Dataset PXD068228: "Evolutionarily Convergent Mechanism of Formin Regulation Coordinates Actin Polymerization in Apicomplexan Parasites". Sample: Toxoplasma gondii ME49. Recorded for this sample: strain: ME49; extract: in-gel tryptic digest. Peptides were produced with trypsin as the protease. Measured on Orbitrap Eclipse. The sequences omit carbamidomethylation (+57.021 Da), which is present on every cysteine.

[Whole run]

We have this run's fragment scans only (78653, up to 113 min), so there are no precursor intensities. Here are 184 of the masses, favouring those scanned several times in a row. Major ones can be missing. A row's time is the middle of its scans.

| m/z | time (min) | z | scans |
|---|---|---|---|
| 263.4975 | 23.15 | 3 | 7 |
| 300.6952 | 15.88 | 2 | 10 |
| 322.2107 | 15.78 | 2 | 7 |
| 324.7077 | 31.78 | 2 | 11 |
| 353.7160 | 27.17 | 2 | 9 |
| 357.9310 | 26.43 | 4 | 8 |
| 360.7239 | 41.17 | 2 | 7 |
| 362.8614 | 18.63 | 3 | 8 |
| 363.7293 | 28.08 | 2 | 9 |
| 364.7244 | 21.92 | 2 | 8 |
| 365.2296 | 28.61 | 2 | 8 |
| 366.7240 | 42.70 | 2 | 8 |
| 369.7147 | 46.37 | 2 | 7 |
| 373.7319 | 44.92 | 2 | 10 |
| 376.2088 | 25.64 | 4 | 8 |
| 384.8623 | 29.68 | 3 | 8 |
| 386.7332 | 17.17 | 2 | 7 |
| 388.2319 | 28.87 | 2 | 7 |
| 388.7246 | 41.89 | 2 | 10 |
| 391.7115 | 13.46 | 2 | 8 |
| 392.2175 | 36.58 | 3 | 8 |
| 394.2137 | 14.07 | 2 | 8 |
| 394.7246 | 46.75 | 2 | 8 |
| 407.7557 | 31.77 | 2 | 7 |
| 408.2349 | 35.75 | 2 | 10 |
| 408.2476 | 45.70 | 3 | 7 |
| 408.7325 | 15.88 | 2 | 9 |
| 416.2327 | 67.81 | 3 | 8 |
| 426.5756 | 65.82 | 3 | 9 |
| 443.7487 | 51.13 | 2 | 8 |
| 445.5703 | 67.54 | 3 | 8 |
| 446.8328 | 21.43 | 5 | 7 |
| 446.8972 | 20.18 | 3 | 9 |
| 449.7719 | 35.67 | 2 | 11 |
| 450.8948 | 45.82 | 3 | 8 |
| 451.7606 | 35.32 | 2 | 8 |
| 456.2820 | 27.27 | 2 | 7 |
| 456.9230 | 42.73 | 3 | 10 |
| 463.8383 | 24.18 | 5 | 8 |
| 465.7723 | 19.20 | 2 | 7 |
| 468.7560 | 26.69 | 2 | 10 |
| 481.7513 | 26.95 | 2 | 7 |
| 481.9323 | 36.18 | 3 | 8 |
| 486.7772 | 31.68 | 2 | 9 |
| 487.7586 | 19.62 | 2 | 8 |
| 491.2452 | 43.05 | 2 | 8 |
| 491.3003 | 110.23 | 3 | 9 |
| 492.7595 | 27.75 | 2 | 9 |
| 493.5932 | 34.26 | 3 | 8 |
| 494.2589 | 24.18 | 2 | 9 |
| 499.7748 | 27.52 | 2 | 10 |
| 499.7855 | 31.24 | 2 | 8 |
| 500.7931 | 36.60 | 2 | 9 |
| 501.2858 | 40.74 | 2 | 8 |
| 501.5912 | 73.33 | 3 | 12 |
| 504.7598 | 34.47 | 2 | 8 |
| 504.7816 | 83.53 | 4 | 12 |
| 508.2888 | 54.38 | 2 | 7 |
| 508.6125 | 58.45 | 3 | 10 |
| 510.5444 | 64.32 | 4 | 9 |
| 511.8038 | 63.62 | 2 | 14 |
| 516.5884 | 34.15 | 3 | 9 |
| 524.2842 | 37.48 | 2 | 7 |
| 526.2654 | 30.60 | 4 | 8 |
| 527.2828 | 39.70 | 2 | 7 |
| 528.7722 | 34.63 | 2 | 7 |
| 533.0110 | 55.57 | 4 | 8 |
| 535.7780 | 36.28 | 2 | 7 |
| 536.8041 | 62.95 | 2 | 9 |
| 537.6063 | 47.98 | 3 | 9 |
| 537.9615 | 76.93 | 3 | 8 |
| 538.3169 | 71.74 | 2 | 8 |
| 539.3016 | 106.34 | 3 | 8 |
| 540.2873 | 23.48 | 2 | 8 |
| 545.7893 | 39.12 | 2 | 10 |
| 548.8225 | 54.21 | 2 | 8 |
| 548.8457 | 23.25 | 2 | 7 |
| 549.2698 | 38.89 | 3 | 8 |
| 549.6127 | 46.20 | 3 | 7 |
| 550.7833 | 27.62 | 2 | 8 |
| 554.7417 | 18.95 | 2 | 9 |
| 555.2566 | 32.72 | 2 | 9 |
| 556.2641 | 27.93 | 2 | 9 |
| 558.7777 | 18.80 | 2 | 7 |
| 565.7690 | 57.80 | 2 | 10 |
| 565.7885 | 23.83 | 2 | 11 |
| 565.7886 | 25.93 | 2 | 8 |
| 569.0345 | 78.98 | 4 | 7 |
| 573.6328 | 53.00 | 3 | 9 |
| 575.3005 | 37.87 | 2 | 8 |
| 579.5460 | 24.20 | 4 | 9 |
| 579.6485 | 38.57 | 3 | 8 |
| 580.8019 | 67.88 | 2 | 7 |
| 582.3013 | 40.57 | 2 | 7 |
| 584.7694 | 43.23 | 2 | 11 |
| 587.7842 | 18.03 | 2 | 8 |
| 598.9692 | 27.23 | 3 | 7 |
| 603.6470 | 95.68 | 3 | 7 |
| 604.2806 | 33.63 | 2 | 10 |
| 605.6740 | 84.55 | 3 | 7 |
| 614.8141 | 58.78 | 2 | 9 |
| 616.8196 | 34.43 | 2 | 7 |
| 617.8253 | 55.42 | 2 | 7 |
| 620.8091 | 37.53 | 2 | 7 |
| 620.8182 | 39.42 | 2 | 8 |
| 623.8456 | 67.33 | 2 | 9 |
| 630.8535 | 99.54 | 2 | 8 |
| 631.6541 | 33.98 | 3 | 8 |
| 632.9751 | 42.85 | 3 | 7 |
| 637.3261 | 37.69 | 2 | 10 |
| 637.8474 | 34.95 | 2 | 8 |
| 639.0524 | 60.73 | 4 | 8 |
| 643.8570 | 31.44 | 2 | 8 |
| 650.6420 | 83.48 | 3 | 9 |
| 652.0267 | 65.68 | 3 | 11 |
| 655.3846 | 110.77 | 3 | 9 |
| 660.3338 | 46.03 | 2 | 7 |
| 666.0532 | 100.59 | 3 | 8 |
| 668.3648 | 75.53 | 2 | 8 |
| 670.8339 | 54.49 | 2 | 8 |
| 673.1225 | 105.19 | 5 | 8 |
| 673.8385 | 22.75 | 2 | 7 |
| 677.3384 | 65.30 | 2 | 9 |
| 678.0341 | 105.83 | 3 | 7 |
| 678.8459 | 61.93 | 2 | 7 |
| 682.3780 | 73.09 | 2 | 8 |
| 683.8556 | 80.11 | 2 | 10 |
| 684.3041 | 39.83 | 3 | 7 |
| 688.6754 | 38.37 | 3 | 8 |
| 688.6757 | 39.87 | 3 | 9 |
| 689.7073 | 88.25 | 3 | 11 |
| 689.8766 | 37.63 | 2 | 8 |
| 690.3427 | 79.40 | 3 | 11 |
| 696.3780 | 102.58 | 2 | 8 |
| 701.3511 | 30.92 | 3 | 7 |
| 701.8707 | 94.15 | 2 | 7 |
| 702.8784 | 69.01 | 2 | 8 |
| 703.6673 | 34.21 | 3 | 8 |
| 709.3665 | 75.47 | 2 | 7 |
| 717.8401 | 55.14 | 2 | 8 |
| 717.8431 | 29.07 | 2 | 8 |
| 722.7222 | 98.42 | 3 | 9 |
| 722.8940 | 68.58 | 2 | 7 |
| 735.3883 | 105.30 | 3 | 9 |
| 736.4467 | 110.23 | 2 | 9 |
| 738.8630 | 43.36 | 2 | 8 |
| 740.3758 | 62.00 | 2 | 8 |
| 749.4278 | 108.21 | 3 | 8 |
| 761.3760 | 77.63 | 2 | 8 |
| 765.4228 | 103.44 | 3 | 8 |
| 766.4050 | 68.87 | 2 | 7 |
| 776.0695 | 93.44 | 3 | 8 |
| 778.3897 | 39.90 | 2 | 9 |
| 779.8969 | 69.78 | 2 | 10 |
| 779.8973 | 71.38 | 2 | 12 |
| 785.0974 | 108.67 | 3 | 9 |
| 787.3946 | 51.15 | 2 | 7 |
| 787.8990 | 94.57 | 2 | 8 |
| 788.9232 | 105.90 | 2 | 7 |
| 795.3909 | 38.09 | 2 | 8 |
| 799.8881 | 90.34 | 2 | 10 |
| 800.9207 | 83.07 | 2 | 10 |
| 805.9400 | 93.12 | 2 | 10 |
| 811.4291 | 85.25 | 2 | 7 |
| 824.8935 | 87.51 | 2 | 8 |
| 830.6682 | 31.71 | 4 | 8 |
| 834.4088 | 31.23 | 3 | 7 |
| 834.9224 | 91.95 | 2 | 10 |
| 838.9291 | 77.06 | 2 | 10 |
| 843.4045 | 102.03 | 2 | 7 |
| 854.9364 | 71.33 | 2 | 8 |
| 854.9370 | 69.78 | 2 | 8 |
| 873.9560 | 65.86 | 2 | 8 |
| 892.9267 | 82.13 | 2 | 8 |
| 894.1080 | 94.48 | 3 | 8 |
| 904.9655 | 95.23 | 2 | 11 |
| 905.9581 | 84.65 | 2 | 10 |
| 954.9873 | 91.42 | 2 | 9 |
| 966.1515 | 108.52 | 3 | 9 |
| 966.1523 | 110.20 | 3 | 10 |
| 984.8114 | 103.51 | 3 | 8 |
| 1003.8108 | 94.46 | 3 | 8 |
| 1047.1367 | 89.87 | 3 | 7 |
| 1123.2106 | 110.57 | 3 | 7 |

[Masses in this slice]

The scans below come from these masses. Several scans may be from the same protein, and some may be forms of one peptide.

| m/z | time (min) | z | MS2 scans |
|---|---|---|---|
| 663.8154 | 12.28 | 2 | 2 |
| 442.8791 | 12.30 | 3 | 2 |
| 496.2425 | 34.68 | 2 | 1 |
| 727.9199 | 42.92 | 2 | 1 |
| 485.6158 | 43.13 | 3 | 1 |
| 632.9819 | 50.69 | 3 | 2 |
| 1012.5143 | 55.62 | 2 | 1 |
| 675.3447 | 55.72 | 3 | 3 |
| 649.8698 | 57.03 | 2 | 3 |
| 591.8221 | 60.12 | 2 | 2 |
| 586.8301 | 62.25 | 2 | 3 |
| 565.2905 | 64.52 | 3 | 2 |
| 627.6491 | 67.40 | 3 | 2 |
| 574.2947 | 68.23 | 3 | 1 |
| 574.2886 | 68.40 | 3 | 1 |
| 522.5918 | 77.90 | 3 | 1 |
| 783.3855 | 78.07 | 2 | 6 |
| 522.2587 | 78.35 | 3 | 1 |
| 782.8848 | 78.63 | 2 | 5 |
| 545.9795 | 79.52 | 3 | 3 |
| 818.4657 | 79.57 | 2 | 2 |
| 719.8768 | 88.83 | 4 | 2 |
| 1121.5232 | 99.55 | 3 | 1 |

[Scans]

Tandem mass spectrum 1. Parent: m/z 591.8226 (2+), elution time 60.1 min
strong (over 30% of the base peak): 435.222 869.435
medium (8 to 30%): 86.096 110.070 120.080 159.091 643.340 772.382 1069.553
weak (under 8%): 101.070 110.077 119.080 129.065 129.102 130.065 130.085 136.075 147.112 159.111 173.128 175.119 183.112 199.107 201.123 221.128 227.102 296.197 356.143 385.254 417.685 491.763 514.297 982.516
Top candidate: ISIPEEEPLR - 0.99
Protein: Rhoptry neck protein RON8 (RON8, S8F1T4)
Annotated peaks:
869.435 → y7
435.222 → y7(2+)
86.096 → imm L/I
643.340 → y5
772.382 → y6
1069.553 → y9
201.123 → b2
385.254 → y3
296.197 → b3-H2O
514.297 → y4
982.516 → y8
227.102 → internal PE
173.128 → a2
183.112 → b2-H2O
175.119 → y1
199.107 → internal PE-CO
356.143 → internal PEE
491.763 → y8(2+)

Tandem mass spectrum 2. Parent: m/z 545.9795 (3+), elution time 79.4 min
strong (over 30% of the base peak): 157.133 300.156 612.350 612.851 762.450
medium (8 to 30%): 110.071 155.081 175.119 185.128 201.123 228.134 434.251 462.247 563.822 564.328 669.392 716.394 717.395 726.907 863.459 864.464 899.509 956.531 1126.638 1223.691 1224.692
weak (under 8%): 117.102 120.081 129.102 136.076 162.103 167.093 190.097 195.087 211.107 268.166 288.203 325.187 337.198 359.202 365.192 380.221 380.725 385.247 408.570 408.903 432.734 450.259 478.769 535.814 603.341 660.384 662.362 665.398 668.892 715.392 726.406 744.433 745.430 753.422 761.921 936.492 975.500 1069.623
Top candidate: LADLPGLGHPTLYIR - 0.99
Protein: Rhoptry neck protein RON8 (RON8, S8F1T4)
Annotated peaks:
612.851 → y11(2+)+i
762.450 → y6
612.350 → y11(2+)
300.156 → b3
157.133 → a2
462.247 → internal PGLGH
956.531 → y8
185.128 → b2
717.395 → y13-H2O(2+)
899.509 → y7
175.119 → y1
1224.692 → y11+i
228.134 → internal GLG
155.081 → internal PG
1223.691 → y11
1126.638 → y10
563.822 → y10(2+)
110.071 → imm H
268.166 → internal LPG
668.892 → y12(2+)
325.187 → internal PGLG
726.406 → y13(2+)
603.341 → y11-H2O(2+)
450.259 → y7(2+)
195.087 → internal GH
665.398 → y5
478.769 → y8(2+)
761.921 → y14(2+)
1069.623 → y9
745.430 → y6-NH3
365.192 → internal GLGH
167.093 → internal GH-CO
136.076 → imm Y
288.203 → y2

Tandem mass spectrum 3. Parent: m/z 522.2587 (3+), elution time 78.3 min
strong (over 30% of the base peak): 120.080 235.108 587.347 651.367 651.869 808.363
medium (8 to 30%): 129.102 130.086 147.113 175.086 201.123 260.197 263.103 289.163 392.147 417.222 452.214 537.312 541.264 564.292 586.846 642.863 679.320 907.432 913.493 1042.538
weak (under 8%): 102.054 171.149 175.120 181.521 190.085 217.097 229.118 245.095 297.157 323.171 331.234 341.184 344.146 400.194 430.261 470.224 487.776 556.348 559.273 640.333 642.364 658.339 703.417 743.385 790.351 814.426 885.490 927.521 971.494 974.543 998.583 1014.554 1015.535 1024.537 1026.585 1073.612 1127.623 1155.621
Top candidate: EGSITAVVEDFQGGR - 0.99
Protein: Rhoptry neck protein RON8 (RON8, S8F1T4)
Annotated peaks:
808.363 → y7
120.080 → imm F
679.320 → y6
564.292 → y5
907.432 → y8
289.163 → y3
417.222 → y4
541.264 → b6-H2O
640.333 → b7-H2O
790.351 → y7-H2O
658.339 → b7
400.194 → y4-NH3
559.273 → b6
344.146 → internal VED
470.224 → b5-H2O
175.120 → y1
102.054 → a1
Likely interfering peptide: DFEVVDRFPGAALK (3+, m/z 521.94): y1 147.113, y2 260.197, b2 263.103, y3 331.234, b3 392.147, y6 556.348, y7 703.417, y9 974.543, y10 1073.612

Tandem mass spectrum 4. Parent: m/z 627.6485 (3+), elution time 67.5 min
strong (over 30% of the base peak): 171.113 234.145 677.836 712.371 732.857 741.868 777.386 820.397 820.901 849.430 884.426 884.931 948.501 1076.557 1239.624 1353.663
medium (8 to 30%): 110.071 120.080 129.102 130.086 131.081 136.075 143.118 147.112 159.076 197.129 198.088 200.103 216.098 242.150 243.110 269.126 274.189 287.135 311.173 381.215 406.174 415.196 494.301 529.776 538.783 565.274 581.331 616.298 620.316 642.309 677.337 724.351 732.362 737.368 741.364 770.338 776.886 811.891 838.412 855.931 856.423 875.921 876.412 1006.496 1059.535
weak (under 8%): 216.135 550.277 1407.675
Top candidate: LGASAQNYQVHMSLFSK - 0.99
Protein: Rhoptry neck protein RON8 (RON8, S8F1T4)
Annotated peaks:
171.113 → b2
732.857 → y12-NH3(2+)
849.430 → y7
884.931 → y16(2+)+i
777.386 → y13(2+)+i
820.901 → y14(2+)+i
677.836 → y11(2+)+i
948.501 → y8
1076.557 → y9
234.145 → y2
712.371 → y6
1239.624 → y10
884.426 → y16(2+)
741.868 → b14-H2O(2+)
820.397 → y14(2+)
1353.663 → y11
581.331 → y5
381.215 → y3
776.886 → y13(2+)
242.150 → b3
677.337 → y11(2+)
159.076 → internal AS
129.102 → y1-H2O
147.112 → y1
131.081 → internal AS-CO
287.135 → internal SAQ
732.362 → y12-H2O(2+)
143.118 → a2
216.098 → internal GAS
875.921 → y16-NH3(2+)
620.316 → y10(2+)
136.075 → imm Y
811.891 → y14-NH3(2+)
120.080 → imm F
269.126 → internal SAQ-H2O
198.088 → internal GAS-H2O
494.301 → y4
741.364 → y12(2+)
311.173 → b4-H2O
1059.535 → y9-NH3
200.103 → internal AQ
243.110 → internal QN
538.783 → y9(2+)
529.776 → y9-H2O(2+)
130.086 → y1-NH3
855.931 → y15(2+)
406.174 → internal QNY
110.071 → imm H
216.135 → y2-H2O

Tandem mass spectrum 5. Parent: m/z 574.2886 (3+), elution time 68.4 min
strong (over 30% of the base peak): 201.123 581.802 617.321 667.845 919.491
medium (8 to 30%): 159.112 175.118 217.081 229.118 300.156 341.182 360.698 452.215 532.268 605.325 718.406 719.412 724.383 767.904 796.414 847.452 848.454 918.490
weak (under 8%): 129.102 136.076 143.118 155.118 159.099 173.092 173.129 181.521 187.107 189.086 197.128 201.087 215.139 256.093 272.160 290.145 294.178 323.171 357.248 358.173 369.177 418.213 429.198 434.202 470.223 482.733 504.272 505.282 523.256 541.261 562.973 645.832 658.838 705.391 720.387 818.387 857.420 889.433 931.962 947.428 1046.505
Top candidate: EGSITAVVEDFQGGRR - 0.90
Protein: Rhoptry neck protein RON8 (RON8, S8F1T4)
Annotated peaks:
667.845 → y12(2+)
617.321 → y11(2+)
201.123 → internal SI
581.802 → y10(2+)
532.268 → y9(2+)
229.118 → internal VE
360.698 → y6(2+)
724.383 → y13(2+)
796.414 → y15(2+)
175.118 → y1
767.904 → y14(2+)
658.838 → y12-H2O(2+)
482.733 → y8(2+)
418.213 → y7(2+)
470.223 → b5-H2O
215.139 → internal IT
173.129 → internal SI-CO
256.093 → b3-H2O
369.177 → b4-H2O
173.092 → internal TA
720.387 → y6
1046.505 → y9-NH3
947.428 → y8-NH3
818.387 → y7-NH3
272.160 → internal TAV
197.128 → internal IT-H2O
541.261 → b6-H2O

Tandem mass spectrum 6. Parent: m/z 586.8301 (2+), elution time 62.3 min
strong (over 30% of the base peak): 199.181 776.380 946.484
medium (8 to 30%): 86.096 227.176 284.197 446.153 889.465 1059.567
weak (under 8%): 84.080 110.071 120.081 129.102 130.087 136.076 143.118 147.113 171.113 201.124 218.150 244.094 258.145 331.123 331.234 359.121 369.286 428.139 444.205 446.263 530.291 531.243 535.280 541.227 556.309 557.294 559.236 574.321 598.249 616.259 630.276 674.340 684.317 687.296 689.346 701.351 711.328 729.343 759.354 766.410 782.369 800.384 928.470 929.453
Top candidate: LLGISDQDIAK - 0.99
Protein: Rhoptry neck protein RON8 (RON8, S8F1T4)
Annotated peaks:
946.484 → y9
199.181 → a2
776.380 → y7
86.096 → imm L/I
227.176 → b2
284.197 → b3
1059.567 → y10
446.153 → internal SDQD
889.465 → y8
574.321 → y5
689.346 → y6
143.118 → internal LG-CO
331.234 → y3
218.150 → y2
446.263 → y4
171.113 → internal LG
147.113 → y1
129.102 → y1-H2O
928.470 → y9-H2O
557.294 → y5-NH3
244.094 → internal DQ
258.145 → internal GIS
556.309 → y5-H2O
359.121 → internal DQD
84.080 → imm K-NH3
201.124 → y2-NH3
929.453 → y9-NH3
331.123 → internal SDQ
530.291 → y10(2+)
130.087 → y1-NH3
759.354 → y7-NH3

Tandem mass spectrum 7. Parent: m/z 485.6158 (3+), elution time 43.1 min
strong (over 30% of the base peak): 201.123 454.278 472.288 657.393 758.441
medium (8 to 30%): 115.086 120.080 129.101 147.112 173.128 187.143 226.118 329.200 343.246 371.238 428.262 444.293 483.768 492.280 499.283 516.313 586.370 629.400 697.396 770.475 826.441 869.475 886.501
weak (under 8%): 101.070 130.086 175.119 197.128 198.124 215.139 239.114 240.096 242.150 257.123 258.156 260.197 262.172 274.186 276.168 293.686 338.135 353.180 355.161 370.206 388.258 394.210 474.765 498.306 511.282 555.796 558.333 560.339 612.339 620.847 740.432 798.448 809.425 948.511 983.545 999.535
Top candidate: RTLTPQELQQLK - 0.99
Protein: Rhoptry neck protein RON8 (RON8, S8F1T4)
Annotated peaks:
472.288 → b4
758.441 → y6
454.278 → b4-H2O
629.400 → y5
371.238 → b3
226.118 → internal PQ
869.475 → y7-NH3
826.441 → b7
444.293 → a4
697.396 → b6
492.280 → y8(2+)
483.768 → y8-NH3(2+)
129.101 → y1-H2O
499.283 → y4-NH3
147.112 → y1
886.501 → y7
516.313 → y4
187.143 → internal TL-CO
343.246 → a3
242.150 → internal LQ
370.206 → internal LQQ
498.306 → y4-H2O
740.432 → y6-H2O
798.448 → a7
257.123 → internal QQ
388.258 → y3
983.545 → y8
355.161 → internal PQE
130.086 → y1-NH3
101.070 → imm Q
260.197 → y2
276.168 → b5-H2O(2+)
215.139 → internal TL
198.124 → internal PQ-CO
809.425 → b7-NH3
258.156 → b2
197.128 → internal TL-H2O

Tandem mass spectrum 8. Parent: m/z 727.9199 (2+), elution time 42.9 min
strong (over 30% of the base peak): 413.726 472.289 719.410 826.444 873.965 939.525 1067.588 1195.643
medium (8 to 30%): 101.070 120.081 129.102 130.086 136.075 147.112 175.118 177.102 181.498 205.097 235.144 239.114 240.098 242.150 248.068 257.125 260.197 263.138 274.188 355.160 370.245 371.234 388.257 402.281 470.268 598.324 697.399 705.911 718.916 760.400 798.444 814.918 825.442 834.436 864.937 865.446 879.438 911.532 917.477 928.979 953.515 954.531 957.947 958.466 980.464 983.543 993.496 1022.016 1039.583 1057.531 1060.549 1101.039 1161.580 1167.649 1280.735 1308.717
Same neutral mass as scan 7, in a different charge state and at about the same time. Recurring here: scan 7's b3, b4, b6, b7, y1, y2, y3 and y8.
Top candidate: RTLTPQELQQLK - 0.99
Protein: Rhoptry neck protein RON8 (RON8, S8F1T4)
Annotated peaks:
826.444 → b7
1067.588 → b9
939.525 → b8
1195.643 → b10
472.289 → b4
719.410 → precursor-NH3(2+)
413.726 → b7(2+)
147.112 → y1
260.197 → y2
101.070 → imm Q
697.399 → b6
470.268 → b8(2+)
1039.583 → a9
129.102 → y1-H2O
1167.649 → a10
911.532 → a8
1280.735 → y11-H2O
1308.717 → b11
983.543 → y8
718.916 → precursor-H2O(2+)
371.234 → b3
370.245 → y3-H2O
598.324 → b10(2+)
798.444 → a7
355.160 → internal PQE
130.086 → y1-NH3
257.125 → internal QQ
242.150 → internal LQ
388.257 → y3

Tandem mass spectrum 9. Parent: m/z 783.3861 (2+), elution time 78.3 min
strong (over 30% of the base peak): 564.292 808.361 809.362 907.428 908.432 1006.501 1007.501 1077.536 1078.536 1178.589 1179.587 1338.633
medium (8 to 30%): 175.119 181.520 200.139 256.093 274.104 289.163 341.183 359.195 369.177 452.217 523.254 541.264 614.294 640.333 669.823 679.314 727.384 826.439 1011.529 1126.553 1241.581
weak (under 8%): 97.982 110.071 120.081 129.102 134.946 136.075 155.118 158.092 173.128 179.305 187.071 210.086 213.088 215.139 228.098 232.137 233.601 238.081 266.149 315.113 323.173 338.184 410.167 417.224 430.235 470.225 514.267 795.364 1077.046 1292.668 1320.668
Top candidate: NLPDDGQVIFEYR - 0.90
Protein: Rhoptry neck protein RON8 (RON8, S8F1T4)
Annotated peaks:
1338.633 → y11
669.823 → y11(2+)
200.139 → a2
1011.529 → y8
175.119 → y1
826.439 → y6
727.384 → y5
614.294 → y4
1241.581 → y10
1126.553 → y9
120.081 → imm F
338.184 → y2
158.092 → y1-NH3
136.075 → imm Y
Likely interfering peptide: EGSITAVVEDFQGGR (2+, m/z 782.88): b2 187.071, b3 274.104, y3 289.163, y4 417.224, y5 564.292, y6 679.314, y7 808.361, y8 907.428, y9 1006.501, y10 1077.536, y11 1178.589

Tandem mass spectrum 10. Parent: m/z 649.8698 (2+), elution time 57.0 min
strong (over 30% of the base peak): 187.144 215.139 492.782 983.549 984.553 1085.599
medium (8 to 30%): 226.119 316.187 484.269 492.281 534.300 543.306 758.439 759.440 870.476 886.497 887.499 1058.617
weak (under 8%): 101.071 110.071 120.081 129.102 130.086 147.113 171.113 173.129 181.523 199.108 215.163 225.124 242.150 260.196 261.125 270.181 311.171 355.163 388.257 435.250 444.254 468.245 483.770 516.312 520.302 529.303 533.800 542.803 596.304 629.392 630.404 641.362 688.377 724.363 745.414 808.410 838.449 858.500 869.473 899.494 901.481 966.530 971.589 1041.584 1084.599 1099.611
Compared with scan 8, the neutral mass is about 156.10 Da lighter. Recurring here: scan 8's y1, y2, y3 and y8. Moved by the same mass: scan 8's b3 to 215.139 (b2 here), b4 to 316.187 (b3 here).
Top candidate: TLTPQELQQLK - 0.99
Protein: Rhoptry neck protein RON8 (RON8, S8F1T4)
Annotated peaks:
187.144 → a2
215.139 → b2
983.549 → y8
492.281 → y8(2+)
758.439 → y6
316.187 → b3
886.497 → y7
483.770 → y8-NH3(2+)
147.113 → y1
724.363 → internal PQELQQ
1084.599 → y9
355.163 → internal PQE
641.362 → precursor-NH3(2+)
629.392 → y5
516.312 → y4
129.102 → y1-H2O
596.304 → internal PQELQ
869.473 → y7-NH3
260.196 → y2
542.803 → y9(2+)
966.530 → y8-NH3
101.071 → imm Q
130.086 → y1-NH3
468.245 → internal PQEL
388.257 → y3
533.800 → y9-H2O(2+)

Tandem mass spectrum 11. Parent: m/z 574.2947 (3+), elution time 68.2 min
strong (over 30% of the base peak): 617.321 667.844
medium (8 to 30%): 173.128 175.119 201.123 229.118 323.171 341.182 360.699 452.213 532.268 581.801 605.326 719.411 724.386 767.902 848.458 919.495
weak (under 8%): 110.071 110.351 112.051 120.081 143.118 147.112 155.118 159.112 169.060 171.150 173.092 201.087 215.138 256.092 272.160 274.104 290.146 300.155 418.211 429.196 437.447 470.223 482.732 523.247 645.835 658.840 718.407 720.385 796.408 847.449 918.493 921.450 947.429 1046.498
The same precursor as scan 5 and at about the same time. Recurring here: that scan's y8(2+), y9(2+), y10(2+), y11(2+), y12(2+), y13(2+), y14(2+) and y15(2+).
Top candidate: EGSITAVVEDFQGGRR - 0.99
Protein: Rhoptry neck protein RON8 (RON8, S8F1T4)
Annotated peaks:
667.844 → y12(2+)
617.321 → y11(2+)
581.801 → y10(2+)
532.268 → y9(2+)
201.123 → internal SI
360.699 → y6(2+)
724.386 → y13(2+)
767.902 → y14(2+)
229.118 → internal VE
173.128 → internal SI-CO
175.119 → y1
256.092 → b3-H2O
947.429 → y8-NH3
470.223 → b5-H2O
796.408 → y15(2+)
482.732 → y8(2+)
1046.498 → y9-NH3
658.840 → y12-H2O(2+)
418.211 → y7(2+)
720.385 → y6
274.104 → b3
169.060 → b2-H2O
272.160 → internal TAV
173.092 → internal TA
215.138 → internal IT
120.081 → imm F

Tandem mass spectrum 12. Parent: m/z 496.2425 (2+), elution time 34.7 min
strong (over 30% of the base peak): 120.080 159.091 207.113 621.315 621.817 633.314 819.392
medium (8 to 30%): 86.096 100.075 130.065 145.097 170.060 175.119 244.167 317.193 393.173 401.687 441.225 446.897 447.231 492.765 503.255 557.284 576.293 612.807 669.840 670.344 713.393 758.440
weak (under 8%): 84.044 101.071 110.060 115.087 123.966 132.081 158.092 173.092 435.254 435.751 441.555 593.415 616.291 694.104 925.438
Top candidate: ATWGQLCR - 0.99
Protein: Rhoptry neck protein RON8 (RON8, S8F1T4)
Annotated peaks:
633.314 → y5
819.392 → y6
159.091 → imm W
401.687 → y6-NH3(2+)
576.293 → y4
175.119 → y1
145.097 → a2
86.096 → imm L/I
101.071 → imm Q
84.044 → imm Q-NH3
158.092 → y1-NH3
616.291 → y5-NH3
173.092 → b2

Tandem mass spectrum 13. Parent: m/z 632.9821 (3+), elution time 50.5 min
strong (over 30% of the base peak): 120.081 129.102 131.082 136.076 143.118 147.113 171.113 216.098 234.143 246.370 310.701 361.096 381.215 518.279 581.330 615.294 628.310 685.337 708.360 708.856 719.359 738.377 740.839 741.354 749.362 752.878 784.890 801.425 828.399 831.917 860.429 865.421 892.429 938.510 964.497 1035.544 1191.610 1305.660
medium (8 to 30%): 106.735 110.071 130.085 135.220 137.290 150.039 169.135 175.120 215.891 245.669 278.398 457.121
Against scan 4, this peptide measures about 16.00 Da heavier. Recurring here: scan 4's b2, y1, y2, y3 and y5. Shifted by that mass, divided by the ion's charge: that scan's y7 to 865.421, y8 to 964.497, y10(2+) to 628.310, y11(2+) to 685.337, y12(2+) to 749.362.
Top candidate: LGASAQNYQVHM[Oxidation]SLFSK - 0.99
Protein: Rhoptry neck protein RON8 (RON8, S8F1T4)
Annotated peaks:
171.113 → b2
892.429 → y16(2+)
865.421 → y7
828.399 → y14(2+)
381.215 → y3
860.429 → y16-CH4SO(2+)
801.425 → y7-CH4SO
740.839 → y12-NH3(2+)
685.337 → y11(2+)
147.113 → y1
964.497 → y8
749.362 → y12(2+)
234.143 → y2
136.076 → imm Y
1305.660 → y11-CH4SO
120.081 → imm F
143.118 → a2
216.098 → internal GAS
784.890 → y13(2+)
752.878 → y13-CH4SO(2+)
1191.610 → y10-CH4SO
628.310 → y10(2+)
129.102 → y1-H2O
581.330 → y5
110.071 → imm H
130.085 → y1-NH3

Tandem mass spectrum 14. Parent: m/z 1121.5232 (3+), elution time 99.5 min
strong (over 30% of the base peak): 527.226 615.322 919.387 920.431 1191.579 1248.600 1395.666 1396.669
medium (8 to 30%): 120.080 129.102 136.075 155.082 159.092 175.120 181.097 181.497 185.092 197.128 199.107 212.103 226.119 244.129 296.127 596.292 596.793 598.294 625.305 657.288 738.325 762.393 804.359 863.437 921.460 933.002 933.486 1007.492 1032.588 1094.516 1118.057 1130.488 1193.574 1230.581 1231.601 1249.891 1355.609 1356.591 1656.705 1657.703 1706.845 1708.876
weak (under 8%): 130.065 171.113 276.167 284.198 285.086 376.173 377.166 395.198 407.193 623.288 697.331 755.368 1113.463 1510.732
Top candidate: KDYSYFDPNPGAWDPTLFGPSSGTFPQNTR - 0.99
Protein: Rhoptry neck protein RON8 (RON8, S8F1T4)
Annotated peaks:
1248.600 → y12
615.322 → y5
1396.669 → y13+i
1191.579 → y11
527.226 → internal PGAWD
1395.666 → y13
919.387 → b7
1130.488 → b9
1706.845 → y16
1007.492 → y9
226.119 → b2-H2O
762.393 → y6
1094.516 → y10
804.359 → b6
1657.703 → b14+i
136.075 → imm Y
175.120 → y1
181.097 → internal PT-H2O
212.103 → internal PN
598.294 → y5-NH3
199.107 → internal PT
159.092 → imm W
120.080 → imm F
155.082 → internal PG
863.437 → y7
1656.705 → b14
1230.581 → y12-H2O
596.793 → y11(2+)+i
657.288 → b5
596.292 → y11(2+)
185.092 → internal PS
244.129 → b2
1113.463 → b9-NH3
407.193 → b3
171.113 → internal PT-CO
276.167 → y2

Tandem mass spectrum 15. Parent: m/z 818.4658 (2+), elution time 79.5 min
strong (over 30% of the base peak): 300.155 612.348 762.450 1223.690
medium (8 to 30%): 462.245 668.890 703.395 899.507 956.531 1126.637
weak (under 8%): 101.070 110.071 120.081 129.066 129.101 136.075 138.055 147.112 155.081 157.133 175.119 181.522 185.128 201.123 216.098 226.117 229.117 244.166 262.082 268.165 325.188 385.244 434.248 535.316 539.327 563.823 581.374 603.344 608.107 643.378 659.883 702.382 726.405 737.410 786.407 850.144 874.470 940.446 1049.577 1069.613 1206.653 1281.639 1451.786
Same neutral mass as scan 2, in a different charge state and at about the same time. The peaks in common include that scan's y8, y9, y10, y10(2+), y11, y11(2+), y12(2+) and y13(2+).
Top candidate: LADLPGLGHPTLYIR - 0.99
Protein: Rhoptry neck protein RON8 (RON8, S8F1T4)
Annotated peaks:
1223.690 → y11
612.348 → y11(2+)
300.155 → b3
762.450 → y6
956.531 → y8
1126.637 → y10
668.890 → y12(2+)
462.245 → internal PGLGH
899.507 → y7
185.128 → b2
874.470 → b9
175.119 → y1
1069.613 → y9
563.823 → y10(2+)
201.123 → internal DL-CO
1206.653 → y11-NH3
726.405 → y13(2+)
110.071 → imm H
136.075 → imm Y
155.081 → internal PG
1451.786 → y13
659.883 → y12-H2O(2+)
268.165 → internal LPG
157.133 → a2
603.344 → y11-H2O(2+)
229.117 → internal DL
325.188 → internal PGLG
737.410 → b8
535.316 → y9(2+)

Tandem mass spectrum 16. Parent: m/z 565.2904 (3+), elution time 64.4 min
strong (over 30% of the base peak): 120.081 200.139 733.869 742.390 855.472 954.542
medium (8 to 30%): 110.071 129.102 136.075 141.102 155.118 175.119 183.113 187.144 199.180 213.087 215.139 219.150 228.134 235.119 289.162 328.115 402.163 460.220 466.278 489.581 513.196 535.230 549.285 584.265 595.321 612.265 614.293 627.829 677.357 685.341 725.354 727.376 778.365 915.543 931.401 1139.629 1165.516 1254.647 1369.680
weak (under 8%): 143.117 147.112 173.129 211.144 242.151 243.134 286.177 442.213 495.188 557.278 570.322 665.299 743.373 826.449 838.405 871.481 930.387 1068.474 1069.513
Compared with scan 9, this peptide measures about 128.09 Da heavier. Moved by the same mass: that scan's y2 to 466.278 (y3 here), y4 to 742.390 (y5 here), y5 to 855.472 (y6 here), y6 to 954.542 (y7 here), y8 to 1139.629 (y9 here).
Top candidate: NLPDDGQVIFEYRK - 0.99
Protein: Rhoptry neck protein RON8 (RON8, S8F1T4)
Annotated peaks:
200.139 → a2
733.869 → y12(2+)
742.390 → y5
855.472 → y6
120.081 → imm F
954.542 → y7
513.196 → internal PDDGQ
1369.680 → y11
725.354 → y5-NH3
1254.647 → y10
595.321 → y4
328.115 → internal PDD
612.265 → b6
289.162 → y4-H2O(2+)
1139.629 → y9
129.102 → y1-H2O
228.134 → b2
136.075 → imm Y
489.581 → y12(3+)
466.278 → y3
213.087 → internal PD
685.341 → y11(2+)
627.829 → y10(2+)
584.265 → a6
211.144 → internal LP
147.112 → y1
570.322 → y9(2+)

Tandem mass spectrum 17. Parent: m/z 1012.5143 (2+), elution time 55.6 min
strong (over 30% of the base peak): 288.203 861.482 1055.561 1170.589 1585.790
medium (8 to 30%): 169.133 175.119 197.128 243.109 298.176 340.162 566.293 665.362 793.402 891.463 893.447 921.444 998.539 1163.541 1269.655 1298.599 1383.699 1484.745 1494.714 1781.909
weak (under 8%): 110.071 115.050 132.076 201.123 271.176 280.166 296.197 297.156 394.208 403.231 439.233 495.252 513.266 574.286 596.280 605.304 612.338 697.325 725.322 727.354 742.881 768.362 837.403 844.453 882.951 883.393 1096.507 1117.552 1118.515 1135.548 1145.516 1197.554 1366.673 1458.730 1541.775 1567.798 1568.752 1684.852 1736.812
Top candidate: GGQPVTTNVDGHPVVYDIR - 0.99
Protein: Rhoptry neck protein RON8 (RON8, S8F1T4)
Annotated peaks:
288.203 → y2
861.482 → y7
1055.561 → y9
1170.589 → y10
1585.790 → y14
1484.745 → y13
1383.699 → y12
169.133 → internal PV-CO
1269.655 → y11
891.463 → y16(2+)
243.109 → b3
175.119 → y1
1781.909 → y16
298.176 → internal PVT
197.128 → internal PV
665.362 → y5
998.539 → y8
566.293 → y4
1163.541 → b12
340.162 → b4
793.402 → y14(2+)
280.166 → internal PVT-H2O
1135.548 → a12
403.231 → y3
1684.852 → y15
1736.812 → b17
574.286 → internal PVVYD
513.266 → internal PVTTN
612.338 → internal PVTTNV
439.233 → b5
115.050 → b2
844.453 → y7-NH3
1366.673 → y12-NH3
271.176 → y2-NH3
1567.798 → y14-H2O
742.881 → y13(2+)
1568.752 → y14-NH3
110.071 → imm H
1458.730 → b15
882.951 → y16-NH3(2+)
201.123 → internal VT
296.197 → internal PVV
837.403 → b9-NH3

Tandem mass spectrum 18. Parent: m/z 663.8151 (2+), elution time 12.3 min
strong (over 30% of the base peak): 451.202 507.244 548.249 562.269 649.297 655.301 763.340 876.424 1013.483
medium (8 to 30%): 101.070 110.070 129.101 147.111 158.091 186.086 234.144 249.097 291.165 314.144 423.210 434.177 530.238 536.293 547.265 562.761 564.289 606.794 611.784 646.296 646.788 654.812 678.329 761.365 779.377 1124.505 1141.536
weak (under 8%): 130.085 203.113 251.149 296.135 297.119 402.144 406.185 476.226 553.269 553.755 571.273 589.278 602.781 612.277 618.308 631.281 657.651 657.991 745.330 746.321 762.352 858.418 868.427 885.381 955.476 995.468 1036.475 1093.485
Top candidate: NAQHLNTPCGSK - 0.99
Protein: Rhoptry neck protein RON8 (RON8, S8F1T4)
Annotated peaks:
876.424 → b8
1013.483 → y9
548.249 → y5
655.301 → precursor-NH3(2+)
763.340 → y7
507.244 → y9(2+)
451.202 → b4
562.269 → y10-H2O(2+)
649.297 → y6
314.144 → b3
564.289 → b5
110.070 → imm H
779.377 → b7
562.761 → y10-NH3(2+)
291.165 → y3
606.794 → y11(2+)
158.091 → a2
654.812 → precursor-H2O(2+)
678.329 → b6
186.086 → b2
101.070 → imm Q
234.144 → y2
423.210 → a4
536.293 → a5
147.111 → y1
129.101 → y1-H2O
434.177 → b4-NH3
1141.536 → y10
547.265 → b5-NH3
530.238 → y5-H2O
761.365 → b7-H2O
1124.505 → y10-NH3
571.273 → y10(2+)
995.468 → y9-H2O
297.119 → b3-NH3
746.321 → y7-NH3
402.144 → internal PCGS
745.330 → y7-H2O
858.418 → b8-H2O
762.352 → b7-NH3
251.149 → internal HL
631.281 → y6-H2O
1093.485 → b10
130.085 → y1-NH3
296.135 → b3-H2O

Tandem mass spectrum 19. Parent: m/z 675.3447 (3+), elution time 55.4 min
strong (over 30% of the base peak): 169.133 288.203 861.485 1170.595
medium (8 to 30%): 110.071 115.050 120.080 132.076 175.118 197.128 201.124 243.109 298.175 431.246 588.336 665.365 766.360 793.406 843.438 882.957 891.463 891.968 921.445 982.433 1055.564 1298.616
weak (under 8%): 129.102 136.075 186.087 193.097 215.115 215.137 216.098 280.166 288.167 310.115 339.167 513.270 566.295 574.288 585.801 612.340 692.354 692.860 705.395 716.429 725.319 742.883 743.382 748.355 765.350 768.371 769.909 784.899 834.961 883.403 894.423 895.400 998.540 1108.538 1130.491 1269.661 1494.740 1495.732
Same neutral mass as scan 17, at another charge and at about the same time. Recurring here: that scan's y7, y8, y9, y10, y11, y13(2+), y14(2+) and y16(2+).
Top candidate: GGQPVTTNVDGHPVVYDIR - 0.99
Protein: Rhoptry neck protein RON8 (RON8, S8F1T4)
Annotated peaks:
288.203 → y2
861.485 → y7
169.133 → internal PV-CO
1170.595 → y10
793.406 → y14(2+)
197.128 → internal PV
1055.564 → y9
891.968 → y16(2+)+i
115.050 → b2
665.365 → y5
891.463 → y16(2+)
243.109 → b3
201.124 → internal VT
110.071 → imm H
298.175 → internal PVT
175.118 → y1
882.957 → y16-NH3(2+)
431.246 → y7(2+)
743.382 → y13(2+)+i
742.883 → y13(2+)
784.899 → y14-NH3(2+)
566.295 → y4
1269.661 → y11
574.288 → internal PVVYD
310.115 → internal DGH
585.801 → y10(2+)
612.340 → internal PVTTNV
216.098 → internal TN
136.075 → imm Y
186.087 → internal GQ
215.115 → a3
692.860 → y12(2+)+i
513.270 → internal PVTTN
692.354 → y12(2+)
280.166 → internal PVT-H2O
998.540 → y8

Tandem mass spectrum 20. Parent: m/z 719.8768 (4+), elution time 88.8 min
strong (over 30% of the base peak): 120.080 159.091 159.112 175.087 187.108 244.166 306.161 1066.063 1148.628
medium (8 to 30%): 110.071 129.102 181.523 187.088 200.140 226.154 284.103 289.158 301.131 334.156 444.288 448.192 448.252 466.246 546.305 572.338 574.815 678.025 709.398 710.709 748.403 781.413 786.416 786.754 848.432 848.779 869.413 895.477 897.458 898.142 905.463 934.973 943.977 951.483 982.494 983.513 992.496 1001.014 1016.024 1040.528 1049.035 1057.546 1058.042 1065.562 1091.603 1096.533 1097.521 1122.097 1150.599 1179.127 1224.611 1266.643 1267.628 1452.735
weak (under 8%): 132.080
Top candidate: SVFWNLVERPGSNELGPVWHQSIPK - 0.99
Protein: Rhoptry neck protein RON8 (RON8, S8F1T4)
Annotated peaks:
159.112 → a2
244.166 → y2
120.080 → imm F
1148.628 → y10
159.091 → imm W
187.108 → b2
1066.063 → y19(2+)+i
306.161 → internal FW-CO
786.754 → y21(3+)+i
709.398 → y6
334.156 → internal FW
1179.127 → y21(2+)
1065.562 → y19(2+)
1091.603 → y9
895.477 → y7
710.709 → y19(3+)
546.305 → y9(2+)
574.815 → y10(2+)
1016.024 → y18(2+)
786.416 → y21(3+)
1122.097 → y20(2+)
226.154 → y2-H2O
982.494 → b18-H2O(2+)
848.432 → y22(3+)
129.102 → y1-H2O
444.288 → y4
301.131 → internal WN
748.403 → y20(3+)
572.338 → y5
110.071 → imm H
897.458 → y23(3+)

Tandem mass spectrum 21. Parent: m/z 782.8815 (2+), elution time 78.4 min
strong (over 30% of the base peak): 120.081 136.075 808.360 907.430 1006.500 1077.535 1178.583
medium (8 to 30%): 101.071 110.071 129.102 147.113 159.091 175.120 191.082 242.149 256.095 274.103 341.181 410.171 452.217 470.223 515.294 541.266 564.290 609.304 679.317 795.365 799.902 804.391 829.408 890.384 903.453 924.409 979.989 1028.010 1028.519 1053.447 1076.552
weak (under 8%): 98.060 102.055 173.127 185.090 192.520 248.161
The same neutral mass as scan 3, in a different charge state and at about the same time. Recurring here: scan 3's y1, y5, y6, y7 and y8.
Top candidate: EGSITAVVEDFQGGR - 0.99
Protein: Rhoptry neck protein RON8 (RON8, S8F1T4)
Annotated peaks:
907.430 → y8
1006.500 → y9
1178.583 → y11
1077.535 → y10
808.360 → y7
120.081 → imm F
564.290 → y5
679.317 → y6
256.095 → b3-H2O
175.120 → y1
541.266 → b6-H2O
101.071 → imm Q
274.103 → b3
470.223 → b5-H2O
102.055 → a1

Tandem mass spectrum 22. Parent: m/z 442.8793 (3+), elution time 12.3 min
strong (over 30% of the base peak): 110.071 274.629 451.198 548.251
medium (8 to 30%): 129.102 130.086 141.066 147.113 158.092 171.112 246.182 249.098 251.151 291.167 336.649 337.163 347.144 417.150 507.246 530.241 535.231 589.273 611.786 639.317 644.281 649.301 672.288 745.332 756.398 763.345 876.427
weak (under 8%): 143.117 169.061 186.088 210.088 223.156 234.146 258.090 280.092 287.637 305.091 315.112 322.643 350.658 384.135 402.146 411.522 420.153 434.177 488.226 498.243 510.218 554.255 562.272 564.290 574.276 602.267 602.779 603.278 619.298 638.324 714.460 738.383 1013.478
Same neutral mass as scan 18, in a different charge state and at about the same time. Shared peaks include scan 18's y1, y2, y3, y5, y6, y7, y9 and y9(2+).
Top candidate: NAQHLNTPCGSK - 0.99
Protein: Rhoptry neck protein RON8 (RON8, S8F1T4)
Annotated peaks:
548.251 → y5
451.198 → b4
274.629 → y5(2+)
110.071 → imm H
129.102 → y1-H2O
876.427 → b8
291.167 → y3
147.113 → y1
507.246 → y9(2+)
763.345 → y7
649.301 → y6
530.241 → y5-H2O
158.092 → a2
745.332 → y7-H2O
130.086 → y1-NH3
337.163 → internal AQH
251.151 → internal HL
562.272 → y10-H2O(2+)
258.090 → internal PC
402.146 → internal PCGS
498.243 → y9-H2O(2+)
1013.478 → y9
564.290 → b5
234.146 → y2
434.177 → b4-NH3
305.091 → internal CGS
510.218 → b9-NH3(2+)
315.112 → internal PCG
223.156 → internal HL-CO
186.088 → b2
169.061 → b2-NH3

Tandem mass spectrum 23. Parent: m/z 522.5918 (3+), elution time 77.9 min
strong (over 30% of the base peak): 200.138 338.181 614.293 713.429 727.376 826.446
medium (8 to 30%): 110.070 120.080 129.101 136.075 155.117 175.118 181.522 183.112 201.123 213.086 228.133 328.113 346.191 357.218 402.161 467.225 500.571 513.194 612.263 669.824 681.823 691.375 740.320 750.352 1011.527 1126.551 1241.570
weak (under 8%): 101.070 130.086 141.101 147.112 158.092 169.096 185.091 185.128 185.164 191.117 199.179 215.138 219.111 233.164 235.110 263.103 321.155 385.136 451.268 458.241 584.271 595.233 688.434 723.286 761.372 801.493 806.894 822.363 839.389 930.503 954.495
Same neutral mass as scan 9, in a different charge state and at about the same time. Shared peaks include scan 9's y2, y4, y5, y6, y8, y9, y10 and y11(2+).
Top candidate: NLPDDGQVIFEYR - 0.99
Protein: Rhoptry neck protein RON8 (RON8, S8F1T4)
Annotated peaks:
614.293 → y4
727.376 → y5
200.138 → a2
338.181 → y2
826.446 → y6
120.080 → imm F
513.194 → internal PDDGQ
175.118 → y1
467.225 → y3
328.113 → internal PDD
1241.570 → y10
1126.551 → y9
136.075 → imm Y
612.263 → b6
228.133 → b2
1011.527 → y8
740.320 → b7
669.824 → y11(2+)
213.086 → internal PD
321.155 → y2-NH3
584.271 → a6
385.136 → internal PDDG
839.389 → b8
185.091 → internal PD-CO
158.092 → y1-NH3
954.495 → y7
822.363 → b8-NH3
723.286 → b7-NH3
595.233 → b6-NH3
101.070 → imm Q

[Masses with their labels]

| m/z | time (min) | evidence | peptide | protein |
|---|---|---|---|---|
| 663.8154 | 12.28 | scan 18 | NAQHLNTPCGSK | RON8 |
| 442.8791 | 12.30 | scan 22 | NAQHLNTPCGSK | RON8 |
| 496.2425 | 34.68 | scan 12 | ATWGQLCR | RON8 |
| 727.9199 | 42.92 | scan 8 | RTLTPQELQQLK | RON8 |
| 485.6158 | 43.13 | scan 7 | RTLTPQELQQLK | RON8 |
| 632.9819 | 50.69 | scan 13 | LGASAQNYQVHM[Oxidation]SLFSK | RON8 |
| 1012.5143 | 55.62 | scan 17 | GGQPVTTNVDGHPVVYDIR | RON8 |
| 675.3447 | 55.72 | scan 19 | GGQPVTTNVDGHPVVYDIR | RON8 |
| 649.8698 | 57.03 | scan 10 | TLTPQELQQLK | RON8 |
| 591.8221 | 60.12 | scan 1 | ISIPEEEPLR | RON8 |
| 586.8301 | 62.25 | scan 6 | LLGISDQDIAK | RON8 |
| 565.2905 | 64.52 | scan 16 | NLPDDGQVIFEYRK | RON8 |
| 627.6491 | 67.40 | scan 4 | LGASAQNYQVHMSLFSK | RON8 |
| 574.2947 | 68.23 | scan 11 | EGSITAVVEDFQGGRR | RON8 |
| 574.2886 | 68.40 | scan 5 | EGSITAVVEDFQGGRR | RON8 |
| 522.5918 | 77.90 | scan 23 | NLPDDGQVIFEYR | RON8 |
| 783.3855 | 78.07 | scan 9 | NLPDDGQVIFEYR | RON8 |
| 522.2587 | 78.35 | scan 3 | EGSITAVVEDFQGGR | RON8 |
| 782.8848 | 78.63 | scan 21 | EGSITAVVEDFQGGR | RON8 |
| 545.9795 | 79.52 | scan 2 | LADLPGLGHPTLYIR | RON8 |
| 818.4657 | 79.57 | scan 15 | LADLPGLGHPTLYIR | RON8 |
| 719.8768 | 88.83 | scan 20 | SVFWNLVERPGSNELGPVWHQSIPK | RON8 |
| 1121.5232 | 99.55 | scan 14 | KDYSYFDPNPGAWDPTLFGPSSGTFPQNTR | RON8 |

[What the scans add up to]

- Scans 1, 2, 3, 4, 5, 6, 7, 8, 9, 10, 11, 12, 13, 14, 15, 16, 17, 18, 19, 20, 21, 22 and 23: 15 peptides of Rhoptry neck protein RON8 (RON8, S8F1T4). These scans cover residues 1519-1532, 1535-1546, 1568-1578, 1600-1615, 1621-1659, 1667-1674, 1680-1694, 1706-1724, 1738-1762 and 1769-1798 of its 2980 residues.